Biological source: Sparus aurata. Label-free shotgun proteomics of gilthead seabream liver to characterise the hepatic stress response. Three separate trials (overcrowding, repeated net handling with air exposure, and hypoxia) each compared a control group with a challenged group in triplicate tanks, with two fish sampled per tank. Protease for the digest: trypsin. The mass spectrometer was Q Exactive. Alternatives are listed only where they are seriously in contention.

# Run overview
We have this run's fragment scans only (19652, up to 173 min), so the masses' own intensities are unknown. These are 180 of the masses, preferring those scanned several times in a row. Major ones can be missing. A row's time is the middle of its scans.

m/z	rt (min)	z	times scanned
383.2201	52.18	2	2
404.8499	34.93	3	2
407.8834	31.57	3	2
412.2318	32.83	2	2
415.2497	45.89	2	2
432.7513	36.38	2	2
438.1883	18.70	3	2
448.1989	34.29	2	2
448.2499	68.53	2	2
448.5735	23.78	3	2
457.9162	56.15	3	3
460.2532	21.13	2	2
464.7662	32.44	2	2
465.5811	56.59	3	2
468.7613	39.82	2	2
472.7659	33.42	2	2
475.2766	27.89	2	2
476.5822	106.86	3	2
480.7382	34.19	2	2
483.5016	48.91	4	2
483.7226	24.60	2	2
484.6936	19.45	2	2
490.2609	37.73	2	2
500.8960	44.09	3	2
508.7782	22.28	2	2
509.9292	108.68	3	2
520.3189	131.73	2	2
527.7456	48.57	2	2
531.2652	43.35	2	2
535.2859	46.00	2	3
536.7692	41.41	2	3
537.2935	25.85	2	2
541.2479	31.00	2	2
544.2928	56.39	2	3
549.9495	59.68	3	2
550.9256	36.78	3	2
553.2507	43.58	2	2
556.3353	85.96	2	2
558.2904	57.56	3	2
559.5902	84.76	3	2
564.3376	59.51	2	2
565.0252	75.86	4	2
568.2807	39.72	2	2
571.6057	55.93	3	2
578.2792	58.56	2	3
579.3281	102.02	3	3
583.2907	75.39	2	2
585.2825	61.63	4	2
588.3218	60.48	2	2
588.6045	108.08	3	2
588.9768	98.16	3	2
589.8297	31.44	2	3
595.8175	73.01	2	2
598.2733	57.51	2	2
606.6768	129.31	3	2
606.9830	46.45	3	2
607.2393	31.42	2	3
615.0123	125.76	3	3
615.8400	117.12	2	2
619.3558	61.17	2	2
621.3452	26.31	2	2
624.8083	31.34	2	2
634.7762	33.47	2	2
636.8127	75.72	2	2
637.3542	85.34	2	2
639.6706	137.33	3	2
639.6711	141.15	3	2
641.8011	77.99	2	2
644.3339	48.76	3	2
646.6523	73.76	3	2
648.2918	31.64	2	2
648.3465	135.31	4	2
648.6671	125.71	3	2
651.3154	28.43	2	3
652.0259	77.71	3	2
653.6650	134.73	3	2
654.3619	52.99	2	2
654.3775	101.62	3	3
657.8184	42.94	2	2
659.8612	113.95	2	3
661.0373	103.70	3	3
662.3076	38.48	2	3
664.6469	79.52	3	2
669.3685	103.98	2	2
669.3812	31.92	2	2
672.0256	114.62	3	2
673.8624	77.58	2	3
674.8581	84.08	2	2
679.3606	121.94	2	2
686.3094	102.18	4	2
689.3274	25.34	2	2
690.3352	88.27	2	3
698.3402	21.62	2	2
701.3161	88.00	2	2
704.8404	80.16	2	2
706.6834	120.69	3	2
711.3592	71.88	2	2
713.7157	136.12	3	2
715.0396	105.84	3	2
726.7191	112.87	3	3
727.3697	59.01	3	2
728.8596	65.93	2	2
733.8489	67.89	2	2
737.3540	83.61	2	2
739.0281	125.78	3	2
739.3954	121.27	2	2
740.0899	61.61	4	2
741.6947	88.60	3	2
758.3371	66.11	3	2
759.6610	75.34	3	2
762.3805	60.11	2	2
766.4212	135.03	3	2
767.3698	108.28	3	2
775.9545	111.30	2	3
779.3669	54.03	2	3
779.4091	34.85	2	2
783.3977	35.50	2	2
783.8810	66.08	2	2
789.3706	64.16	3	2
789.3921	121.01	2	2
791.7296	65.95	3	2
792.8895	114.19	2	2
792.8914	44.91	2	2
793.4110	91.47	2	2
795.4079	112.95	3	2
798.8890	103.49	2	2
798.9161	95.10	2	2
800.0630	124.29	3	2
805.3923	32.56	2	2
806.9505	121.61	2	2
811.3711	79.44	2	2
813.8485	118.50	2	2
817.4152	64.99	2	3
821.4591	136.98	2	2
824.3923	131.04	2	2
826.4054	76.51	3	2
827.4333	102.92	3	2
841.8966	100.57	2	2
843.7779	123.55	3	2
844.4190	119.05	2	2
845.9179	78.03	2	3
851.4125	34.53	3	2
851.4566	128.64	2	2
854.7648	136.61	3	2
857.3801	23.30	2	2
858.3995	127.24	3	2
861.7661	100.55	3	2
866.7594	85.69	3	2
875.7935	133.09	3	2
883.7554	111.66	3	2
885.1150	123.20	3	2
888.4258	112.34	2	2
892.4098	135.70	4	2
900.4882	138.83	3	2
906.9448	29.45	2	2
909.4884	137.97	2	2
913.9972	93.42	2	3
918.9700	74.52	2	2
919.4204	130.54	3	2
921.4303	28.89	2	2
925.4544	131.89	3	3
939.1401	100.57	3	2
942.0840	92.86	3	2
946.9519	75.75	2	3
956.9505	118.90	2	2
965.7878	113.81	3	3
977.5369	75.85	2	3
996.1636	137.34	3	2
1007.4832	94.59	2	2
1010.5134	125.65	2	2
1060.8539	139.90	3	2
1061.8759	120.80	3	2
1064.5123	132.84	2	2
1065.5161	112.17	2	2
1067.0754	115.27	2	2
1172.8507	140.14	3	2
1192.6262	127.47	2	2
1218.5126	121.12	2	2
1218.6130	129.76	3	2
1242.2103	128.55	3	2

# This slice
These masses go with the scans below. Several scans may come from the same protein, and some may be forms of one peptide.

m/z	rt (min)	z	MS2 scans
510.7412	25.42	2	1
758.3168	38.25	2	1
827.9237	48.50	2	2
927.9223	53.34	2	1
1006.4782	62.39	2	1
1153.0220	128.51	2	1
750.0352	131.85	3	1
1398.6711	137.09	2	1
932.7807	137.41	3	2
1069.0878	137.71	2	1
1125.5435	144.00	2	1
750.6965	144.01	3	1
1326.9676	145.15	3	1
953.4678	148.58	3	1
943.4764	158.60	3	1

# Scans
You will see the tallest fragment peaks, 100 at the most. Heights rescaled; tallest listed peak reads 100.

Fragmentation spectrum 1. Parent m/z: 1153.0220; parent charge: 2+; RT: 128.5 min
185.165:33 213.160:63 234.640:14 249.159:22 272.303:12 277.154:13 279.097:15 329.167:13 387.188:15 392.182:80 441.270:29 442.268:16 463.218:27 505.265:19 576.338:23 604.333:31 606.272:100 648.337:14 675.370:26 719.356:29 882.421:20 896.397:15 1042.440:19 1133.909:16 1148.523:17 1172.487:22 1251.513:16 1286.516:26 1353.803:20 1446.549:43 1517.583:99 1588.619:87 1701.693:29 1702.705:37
Interpreted peaks: 606.272 y5, 719.356 y6, 882.421 y7, 1286.516 y10, 1446.549 y11, 1517.583 y12, 1588.619 y13, 1701.693 y14, 213.160 b2, 441.270 b4, 604.333 b5, 387.188 y3-NH3, 185.165 a2, 576.338 a5, 249.159 int YL-CO, 277.154 int YL, 279.097 int DY, 392.182 int LDY, 463.218 int DYLA, 505.265 int LDYL, 1702.705 y14+i
Match: LVLDYLAAC[+57.0215]DEC[+57.0215]YISDQEK 0.99
Source protein: Glycine--tRNA ligase (GARS1, A0A671WF47)

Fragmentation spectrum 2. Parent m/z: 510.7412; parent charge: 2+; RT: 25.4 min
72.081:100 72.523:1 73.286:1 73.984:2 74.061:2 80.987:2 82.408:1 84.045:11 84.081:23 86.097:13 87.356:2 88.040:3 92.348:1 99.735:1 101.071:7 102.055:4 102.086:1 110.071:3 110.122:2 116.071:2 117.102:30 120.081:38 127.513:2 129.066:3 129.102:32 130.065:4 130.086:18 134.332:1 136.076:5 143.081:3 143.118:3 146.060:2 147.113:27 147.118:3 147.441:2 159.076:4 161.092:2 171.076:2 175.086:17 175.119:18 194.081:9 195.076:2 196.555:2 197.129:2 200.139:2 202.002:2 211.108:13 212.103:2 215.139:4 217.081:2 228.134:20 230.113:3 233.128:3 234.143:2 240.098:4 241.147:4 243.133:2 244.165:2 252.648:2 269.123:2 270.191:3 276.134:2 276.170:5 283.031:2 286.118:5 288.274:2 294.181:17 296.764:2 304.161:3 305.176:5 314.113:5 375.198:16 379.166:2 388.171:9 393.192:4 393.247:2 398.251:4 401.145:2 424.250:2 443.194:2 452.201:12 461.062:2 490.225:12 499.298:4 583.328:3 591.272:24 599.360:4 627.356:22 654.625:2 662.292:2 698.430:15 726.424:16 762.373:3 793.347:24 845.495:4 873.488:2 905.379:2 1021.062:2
Interpreted peaks: no ion series assigned
Match: none found

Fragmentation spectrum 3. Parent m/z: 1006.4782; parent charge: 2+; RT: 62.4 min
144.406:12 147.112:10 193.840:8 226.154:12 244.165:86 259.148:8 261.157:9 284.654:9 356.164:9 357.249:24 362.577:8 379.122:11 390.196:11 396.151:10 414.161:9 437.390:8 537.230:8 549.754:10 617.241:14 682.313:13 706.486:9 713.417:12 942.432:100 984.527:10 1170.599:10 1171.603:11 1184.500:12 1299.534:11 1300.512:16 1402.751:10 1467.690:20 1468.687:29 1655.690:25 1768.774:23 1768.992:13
Interpreted peaks: 147.112 y1, 244.165 y2, 357.249 y3, 713.417 y6, 984.527 y9, 1170.599 y11, 1467.690 y13, 682.313 b7, 1184.500 b12, 1299.534 b13, 1655.690 b16, 1768.774 b17, 226.154 y2-H2O, 414.161 b5-H2O, 1171.603 y11+i, 1468.687 y13+i
Match: SEGGTIHC[+57.0215]GEGVDQLDLPK 0.99
Source protein: 2-aminomuconic semialdehyde dehydrogenase (ALDH8A1, A0A671W9X5)

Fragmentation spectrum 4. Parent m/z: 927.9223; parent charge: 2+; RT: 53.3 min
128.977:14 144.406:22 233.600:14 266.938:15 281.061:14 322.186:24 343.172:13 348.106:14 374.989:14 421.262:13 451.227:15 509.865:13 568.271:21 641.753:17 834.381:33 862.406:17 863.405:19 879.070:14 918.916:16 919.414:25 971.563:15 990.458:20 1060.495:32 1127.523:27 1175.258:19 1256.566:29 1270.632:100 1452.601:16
Interpreted peaks: 322.186 y2, 451.227 y3, 862.406 y6, 990.458 y7, 1127.523 y8, 1256.566 y9, 918.916 p-H2O²⁺, 919.414 p-NH3²⁺
Match: STGPQQEHQTFYEFR 0.90
Source protein: Nipsnap homolog 3A (C. elegans) (NIPSNAP3B, A0A671TW62)

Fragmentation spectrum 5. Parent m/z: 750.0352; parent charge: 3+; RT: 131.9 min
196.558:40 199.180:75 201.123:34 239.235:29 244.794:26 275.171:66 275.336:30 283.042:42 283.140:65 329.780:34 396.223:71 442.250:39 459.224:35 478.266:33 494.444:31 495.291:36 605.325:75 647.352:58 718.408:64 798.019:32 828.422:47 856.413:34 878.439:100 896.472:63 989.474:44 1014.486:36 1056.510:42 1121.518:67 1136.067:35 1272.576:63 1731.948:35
Interpreted peaks: 605.325 y5, 718.408 y6, 878.439 y7, 1121.518 y9, 283.140 b3, 396.223 b4, 495.291 b5, 828.422 b8, 1014.486 b10, 989.474 y8-NH3, 478.266 b5-NH3, 201.123 int TV
Match: NPALVFADADLDQC[+57.0215]IETTVR 0.90
Source protein: 2-aminomuconic semialdehyde dehydrogenase (ALDH8A1, A0A671W9X5)

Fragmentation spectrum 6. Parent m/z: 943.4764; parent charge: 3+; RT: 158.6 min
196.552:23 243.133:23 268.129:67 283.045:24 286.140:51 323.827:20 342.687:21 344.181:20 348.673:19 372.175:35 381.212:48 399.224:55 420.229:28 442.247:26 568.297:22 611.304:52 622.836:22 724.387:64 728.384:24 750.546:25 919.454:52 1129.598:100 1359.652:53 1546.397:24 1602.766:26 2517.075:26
Interpreted peaks: 420.229 y3, 919.454 y7, 1129.598 y9, 1359.652 y11, 1602.766 y14, 286.140 b3, 399.224 b4, 268.129 b3-H2O, 381.212 b4-H2O, 611.304 b6-H2O, 724.387 b7-H2O, 243.133 int IE, 344.181 int TIE, 372.175 int LEE
Match: [+42.0106]-AATIETLLEEISGVDDPIEELQC[+57.0215]LK 0.90
Source protein: 26S proteasome non-ATPase regulatory subunit 5 (PSMD5, A0A671W8D0)

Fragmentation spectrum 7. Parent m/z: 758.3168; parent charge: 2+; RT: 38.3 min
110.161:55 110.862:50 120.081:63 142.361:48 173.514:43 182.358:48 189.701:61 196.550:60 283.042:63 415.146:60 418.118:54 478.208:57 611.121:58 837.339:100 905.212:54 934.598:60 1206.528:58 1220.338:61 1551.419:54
Interpreted peaks: 478.208 y4, 837.339 y7, 415.146 b4-H2O, 120.081 imm(F)
Match: ETSDFVEETC[+57.0215]GNK 0.60
Source protein: Mitofusin 1b (MFN1, A0A671UX91), if the peptide is right

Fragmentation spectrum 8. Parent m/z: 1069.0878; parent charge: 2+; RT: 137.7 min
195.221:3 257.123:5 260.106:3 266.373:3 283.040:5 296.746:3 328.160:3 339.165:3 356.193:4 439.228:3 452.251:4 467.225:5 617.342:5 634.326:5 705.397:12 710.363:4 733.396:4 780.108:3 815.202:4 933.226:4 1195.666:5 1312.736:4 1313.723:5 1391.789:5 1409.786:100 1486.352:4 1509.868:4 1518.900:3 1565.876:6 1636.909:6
Interpreted peaks: 634.326 y6, 733.396 y7, 1312.736 y13, 1409.786 y14, 705.397 y14²⁺, 1565.876 y16, 1636.909 y17, 1391.789 y14-H2O, 710.363 b7-H2O, 257.123 int QQ, 260.106 int MQ, 328.160 int QQA, 356.193 int QAGV
Match: LMQQAGVPPGVVNIVFGTGPR 0.90
Source protein: 2-aminomuconic semialdehyde dehydrogenase (ALDH8A1, A0A671W9X5)

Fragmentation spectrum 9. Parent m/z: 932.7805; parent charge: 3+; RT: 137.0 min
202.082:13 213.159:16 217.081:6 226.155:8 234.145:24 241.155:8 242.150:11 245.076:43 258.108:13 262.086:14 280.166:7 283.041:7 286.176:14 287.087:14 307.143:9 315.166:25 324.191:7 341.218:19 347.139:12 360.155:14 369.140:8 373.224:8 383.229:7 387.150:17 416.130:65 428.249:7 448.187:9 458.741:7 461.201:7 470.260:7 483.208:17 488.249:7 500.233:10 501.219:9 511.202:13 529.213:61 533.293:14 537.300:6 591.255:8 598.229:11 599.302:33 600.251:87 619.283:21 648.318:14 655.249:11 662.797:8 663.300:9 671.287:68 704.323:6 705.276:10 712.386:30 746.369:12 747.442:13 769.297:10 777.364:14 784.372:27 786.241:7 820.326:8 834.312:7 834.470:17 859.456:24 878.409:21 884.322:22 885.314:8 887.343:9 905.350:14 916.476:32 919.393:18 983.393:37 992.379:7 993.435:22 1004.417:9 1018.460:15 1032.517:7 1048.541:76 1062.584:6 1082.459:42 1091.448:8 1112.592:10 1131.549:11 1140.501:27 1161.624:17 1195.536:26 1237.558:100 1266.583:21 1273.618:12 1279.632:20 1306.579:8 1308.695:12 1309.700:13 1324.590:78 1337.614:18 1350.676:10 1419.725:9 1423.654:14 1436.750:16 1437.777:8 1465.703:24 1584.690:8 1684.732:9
Interpreted peaks: 234.145 y2, 533.293 y5, 648.318 y6, 777.364 y7, 878.409 y8, 993.435 y9, 1140.501 y10, 1237.558 y11, 619.283 y11²⁺, 1324.590 y12, 662.797 y12²⁺, 1423.654 y13, 1684.732 y15, 213.159 b2, 341.218 b3, 470.260 b4, 599.302 b5, 712.386 b6, 859.456 b7, 916.476 b8, 1112.592 b10, 1306.579 y12-H2O, 324.191 b3-NH3, 347.139 int C[+57.0215]VS, 360.155 int PFD, 369.140 int QEE-H2O, 387.150 int QEE, 448.187 int TC[+57.0215]VS, 461.201 int PFDT, 500.233 int IQEE, 705.276 int PFDTED, 663.300 y12²⁺+i
Match: VIQEEIFGPVTC[+57.0215]VSPFDTEDEAVSK 0.99
Source protein: 2-aminomuconic semialdehyde dehydrogenase (ALDH8A1, A0A671W9X5)

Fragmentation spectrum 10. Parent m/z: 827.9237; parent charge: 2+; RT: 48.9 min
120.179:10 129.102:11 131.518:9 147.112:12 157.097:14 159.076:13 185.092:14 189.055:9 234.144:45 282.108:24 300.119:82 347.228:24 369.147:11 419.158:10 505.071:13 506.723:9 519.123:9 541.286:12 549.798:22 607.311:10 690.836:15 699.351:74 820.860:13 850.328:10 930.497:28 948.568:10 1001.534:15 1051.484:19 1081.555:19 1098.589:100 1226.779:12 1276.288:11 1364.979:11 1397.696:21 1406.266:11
Interpreted peaks: 147.112 y1, 234.144 y2, 347.228 y3, 930.497 y9, 1001.534 y10, 1098.589 y11, 549.798 y11²⁺, 607.311 y12²⁺, 1397.696 y14, 699.351 y14²⁺, 159.076 b2, 129.102 y1-H2O, 1081.555 y11-NH3, 541.286 y11-NH3²⁺, 690.836 y14-NH3²⁺, 157.097 int GV, 185.092 int PS, 282.108 int PSD-H2O, 300.119 int PSD
Match: TGVPSDPANNNGALISK 0.99
Source protein: 2-aminomuconic semialdehyde dehydrogenase (ALDH8A1, A0A671W9X5)

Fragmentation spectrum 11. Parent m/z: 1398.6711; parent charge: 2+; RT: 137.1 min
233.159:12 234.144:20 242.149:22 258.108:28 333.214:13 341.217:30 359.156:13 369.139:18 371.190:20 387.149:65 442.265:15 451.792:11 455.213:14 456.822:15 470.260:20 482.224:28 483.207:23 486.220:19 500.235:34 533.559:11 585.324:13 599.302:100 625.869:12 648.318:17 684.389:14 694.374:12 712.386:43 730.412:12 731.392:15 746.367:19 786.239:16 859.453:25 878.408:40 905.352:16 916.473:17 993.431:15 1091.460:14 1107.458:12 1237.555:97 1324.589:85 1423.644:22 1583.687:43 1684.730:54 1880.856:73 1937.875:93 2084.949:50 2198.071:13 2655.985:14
Same neutral mass as scan 9, at another charge and at about the same time. Shared peaks include that scan's y2, y6, y8, y9, y11, y12, y13 and y15.
Interpreted peaks: 234.144 y2, 333.214 y3, 648.318 y6, 878.408 y8, 993.431 y9, 1237.555 y11, 1324.589 y12, 1423.644 y13, 1583.687 y14, 1684.730 y15, 1880.856 y17, 1937.875 y18, 2084.949 y19, 341.217 b3, 470.260 b4, 599.302 b5, 712.386 b6, 859.453 b7, 916.473 b8, 694.374 b6-H2O, 442.265 a4, 684.389 a6, 242.149 int IQ, 258.108 int QE, 369.139 int QEE-H2O, 371.190 int IQE, 387.149 int QEE, 500.235 int IQEE
Match: VIQEEIFGPVTC[+57.0215]VSPFDTEDEAVSK 0.99
Source protein: 2-aminomuconic semialdehyde dehydrogenase (ALDH8A1, A0A671W9X5)

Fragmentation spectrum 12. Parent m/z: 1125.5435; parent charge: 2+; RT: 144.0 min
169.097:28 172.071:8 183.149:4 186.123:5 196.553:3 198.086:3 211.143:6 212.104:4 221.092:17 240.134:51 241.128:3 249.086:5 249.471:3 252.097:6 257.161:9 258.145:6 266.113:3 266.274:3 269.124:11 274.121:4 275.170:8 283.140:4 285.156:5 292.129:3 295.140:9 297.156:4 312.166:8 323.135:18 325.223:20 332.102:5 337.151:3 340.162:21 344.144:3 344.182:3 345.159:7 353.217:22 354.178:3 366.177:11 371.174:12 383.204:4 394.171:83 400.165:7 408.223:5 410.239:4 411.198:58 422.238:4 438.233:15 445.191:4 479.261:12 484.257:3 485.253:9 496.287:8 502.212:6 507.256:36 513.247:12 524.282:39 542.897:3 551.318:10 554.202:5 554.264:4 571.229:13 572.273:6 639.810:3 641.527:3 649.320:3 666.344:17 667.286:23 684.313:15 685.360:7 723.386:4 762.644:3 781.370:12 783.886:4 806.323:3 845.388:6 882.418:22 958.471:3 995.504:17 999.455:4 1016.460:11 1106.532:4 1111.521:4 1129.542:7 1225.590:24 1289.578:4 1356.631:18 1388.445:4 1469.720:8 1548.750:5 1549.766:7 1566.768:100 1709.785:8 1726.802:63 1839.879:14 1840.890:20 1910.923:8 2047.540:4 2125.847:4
Interpreted peaks: 275.170 y2, 438.233 y3, 551.318 y4, 666.344 y5, 882.418 y7, 995.504 y8, 1225.590 y10, 1356.631 y11, 1566.768 y13, 783.886 y13²⁺, 1726.802 y14, 1839.879 y15, 1910.923 y16, 172.071 b2, 269.124 b3, 340.162 b4, 411.198 b5, 524.282 b6, 684.313 b7, 781.370 b8, 1469.720 b14, 257.161 y2-H2O, 258.145 y2-NH3, 649.320 y5-NH3, 1106.532 y9-H2O, 1548.750 y13-H2O, 1709.785 y14-NH3, 252.097 b3-NH3, 323.135 b4-NH3, 394.171 b5-NH3, 507.256 b6-NH3, 667.286 b7-NH3, 241.128 a3, 312.166 a4, 383.204 a5, 496.287 a6, 169.097 int PA, 183.149 int PL-CO, 211.143 int PL, 212.104 int NP, 240.134 int PAA, 274.121 int IC[+57.0215], 283.140 int NPA, 292.129 int YQ, 344.144 int DDL, 344.182 int TEL, 345.159 int AIC[+57.0215], 353.217 int PAAI, 354.178 int NPAA, 371.174 int IC[+57.0215]P, 445.191 int LTDD, 484.257 int IC[+57.0215]PL, 502.212 int C[+57.0215]PLM, 513.247 int PAAIC[+57.0215], 572.273 int PLMTE, 685.360 int PLMTEL, 1549.766 y13-H2O+i, 1840.890 y15+i
Match: GNPAAIC[+57.0215]PLMTELTDDLYQK 0.95
Source protein: Phenazine biosynthesis like protein domain containing (PBLD, A0A671YQH4)

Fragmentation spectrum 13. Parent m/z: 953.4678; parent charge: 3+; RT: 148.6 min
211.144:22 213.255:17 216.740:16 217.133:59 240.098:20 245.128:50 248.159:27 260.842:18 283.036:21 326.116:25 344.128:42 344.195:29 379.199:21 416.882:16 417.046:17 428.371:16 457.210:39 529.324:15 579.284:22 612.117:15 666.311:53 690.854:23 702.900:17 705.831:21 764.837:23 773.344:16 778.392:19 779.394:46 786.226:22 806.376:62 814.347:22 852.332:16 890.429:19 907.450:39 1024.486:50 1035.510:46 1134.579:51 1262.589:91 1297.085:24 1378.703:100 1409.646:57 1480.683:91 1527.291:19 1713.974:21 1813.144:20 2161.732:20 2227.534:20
Interpreted peaks: 248.159 y2, 379.199 y3, 579.284 y5, 666.311 y6, 779.394 y7, 907.450 y8, 1035.510 y9, 1134.579 y10, 1378.703 y12, 344.128 b3, 457.210 b4, 1262.589 b11, 1409.646 b12, 1480.683 b13, 890.429 y8-NH3, 326.116 b3-H2O, 211.144 int LP, 217.133 int PF-CO, 245.128 int PF, 344.195 int PFV
Match: C[+39.9949]SILPLSHNQEFAPFVQQLSEAMTK 0.70
Source protein: Glycine--tRNA ligase (GARS1, A0A671WF47), if the peptide is right

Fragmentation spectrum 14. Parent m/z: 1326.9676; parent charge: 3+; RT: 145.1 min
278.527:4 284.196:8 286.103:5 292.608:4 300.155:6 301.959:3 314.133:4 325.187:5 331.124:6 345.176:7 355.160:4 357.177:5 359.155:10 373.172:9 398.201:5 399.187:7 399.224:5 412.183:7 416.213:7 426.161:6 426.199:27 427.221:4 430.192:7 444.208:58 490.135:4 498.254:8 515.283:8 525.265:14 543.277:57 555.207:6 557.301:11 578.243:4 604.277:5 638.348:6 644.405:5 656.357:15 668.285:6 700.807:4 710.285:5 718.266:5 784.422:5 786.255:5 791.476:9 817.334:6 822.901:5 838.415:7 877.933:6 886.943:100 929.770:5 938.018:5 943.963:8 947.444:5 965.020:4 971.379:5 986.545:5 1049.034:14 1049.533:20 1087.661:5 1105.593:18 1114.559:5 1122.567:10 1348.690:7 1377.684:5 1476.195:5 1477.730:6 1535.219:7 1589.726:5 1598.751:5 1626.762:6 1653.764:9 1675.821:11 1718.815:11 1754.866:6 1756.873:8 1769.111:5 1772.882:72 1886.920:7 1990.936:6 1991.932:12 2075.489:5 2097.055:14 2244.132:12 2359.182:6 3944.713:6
Interpreted peaks: 644.405 y5, 791.476 y6, 1105.593 y9, 1348.690 y11, 1477.730 y12, 1675.821 y14, 838.415 y14²⁺, 1772.882 y15, 886.943 y15²⁺, 1886.920 y16, 943.963 y16²⁺, 2097.055 y18, 1049.034 y18²⁺, 2244.132 y19, 1122.567 y19²⁺, 2359.182 y20, 1718.815 y29²⁺, 373.172 b4, 444.208 b5, 543.277 b6, 656.357 b7, 784.422 b8, 1754.866 y15-H2O, 877.933 y15-H2O²⁺, 1589.726 y27-NH3²⁺, 1653.764 y28-NH3²⁺, 355.160 b4-H2O, 426.199 b5-H2O, 525.265 b6-H2O, 638.348 b7-H2O, 345.176 a4, 416.213 a5, 515.283 a6, 284.196 int LAV, 300.155 int DLA, 325.187 int PLN, 357.177 int GDLA, 359.155 int TEQ, 399.224 int DLAV, 668.285 int PPTEQD, 1049.533 y18²⁺+i
Match: SGDLAVIQQGEEYVMDFPLNPPTEQDANEFRDIIK 0.90
Source protein: Phenazine biosynthesis like protein domain containing (PBLD, A0A671YQH4)

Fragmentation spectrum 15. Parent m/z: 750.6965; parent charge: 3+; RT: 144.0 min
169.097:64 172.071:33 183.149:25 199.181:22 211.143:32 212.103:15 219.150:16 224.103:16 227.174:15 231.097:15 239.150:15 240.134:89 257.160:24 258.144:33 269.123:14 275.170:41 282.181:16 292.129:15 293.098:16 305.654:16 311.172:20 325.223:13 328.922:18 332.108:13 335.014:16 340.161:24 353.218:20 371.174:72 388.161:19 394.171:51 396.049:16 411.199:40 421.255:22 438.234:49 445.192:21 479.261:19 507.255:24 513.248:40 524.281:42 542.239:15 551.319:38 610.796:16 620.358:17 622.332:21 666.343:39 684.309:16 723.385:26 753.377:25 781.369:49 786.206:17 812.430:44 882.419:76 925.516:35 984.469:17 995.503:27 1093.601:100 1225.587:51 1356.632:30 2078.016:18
The same neutral mass as scan 12, at another charge and at about the same time. Recurring here: that scan's y2, y3, y4, y5, y7, y8, y10 and y11.
Interpreted peaks: 275.170 y2, 438.234 y3, 551.319 y4, 666.343 y5, 882.419 y7, 995.503 y8, 1225.587 y10, 1356.632 y11, 172.071 b2, 269.123 b3, 340.161 b4, 411.199 b5, 524.281 b6, 684.309 b7, 781.369 b8, 257.160 y2-H2O, 258.144 y2-NH3, 394.171 b5-NH3, 507.255 b6-NH3, 240.134 int PAA, 332.108 int TDD, 353.218 int PAAI, 371.174 int IC[+57.0215]P, 445.192 int LTDD, 513.248 int PAAIC[+57.0215]
Match: GNPAAIC[+57.0215]PLMTELTDDLYQK 0.99
Source protein: Phenazine biosynthesis like protein domain containing (PBLD, A0A671YQH4)

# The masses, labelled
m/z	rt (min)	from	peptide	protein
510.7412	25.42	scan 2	unassigned	-
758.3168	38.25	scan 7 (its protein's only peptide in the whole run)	ETSDFVEETC[+57.0215]GNK (uncertain)	MFN1, if the peptide is right (rests on one peptide)
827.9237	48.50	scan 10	TGVPSDPANNNGALISK	ALDH8A1
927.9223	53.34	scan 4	STGPQQEHQTFYEFR	NIPSNAP3B
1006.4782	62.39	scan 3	SEGGTIHC[+57.0215]GEGVDQLDLPK	ALDH8A1
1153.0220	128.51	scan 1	LVLDYLAAC[+57.0215]DEC[+57.0215]YISDQEK	GARS1
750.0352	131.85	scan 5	NPALVFADADLDQC[+57.0215]IETTVR	ALDH8A1
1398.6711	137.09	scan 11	VIQEEIFGPVTC[+57.0215]VSPFDTEDEAVSK	ALDH8A1
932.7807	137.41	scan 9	VIQEEIFGPVTC[+57.0215]VSPFDTEDEAVSK	ALDH8A1
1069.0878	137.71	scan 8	LMQQAGVPPGVVNIVFGTGPR	ALDH8A1
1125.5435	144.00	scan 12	GNPAAIC[+57.0215]PLMTELTDDLYQK	PBLD
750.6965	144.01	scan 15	GNPAAIC[+57.0215]PLMTELTDDLYQK	PBLD
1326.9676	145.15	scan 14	SGDLAVIQQGEEYVMDFPLNPPTEQDANEFRDIIK	PBLD
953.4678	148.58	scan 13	C[+39.9949]SILPLSHNQEFAPFVQQLSEAMTK (uncertain)	GARS1, if the peptide is right
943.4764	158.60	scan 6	[+42.0106]-AATIETLLEEISGVDDPIEELQC[+57.0215]LK	PSMD5

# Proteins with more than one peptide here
- Scans 3, 5, 8, 9, 10 and 11: 5 peptides of 2-aminomuconic semialdehyde dehydrogenase (ALDH8A1, A0A671W9X5). These scans cover residues 194-214, 259-278, 317-333, 348-366 and 388-412 of its 488 residues.
- Scans 12, 14 and 15: 2 peptides of Phenazine biosynthesis like protein domain containing (PBLD, A0A671YQH4). These scans cover residues 56-75 and 145-179 of its 325 residues.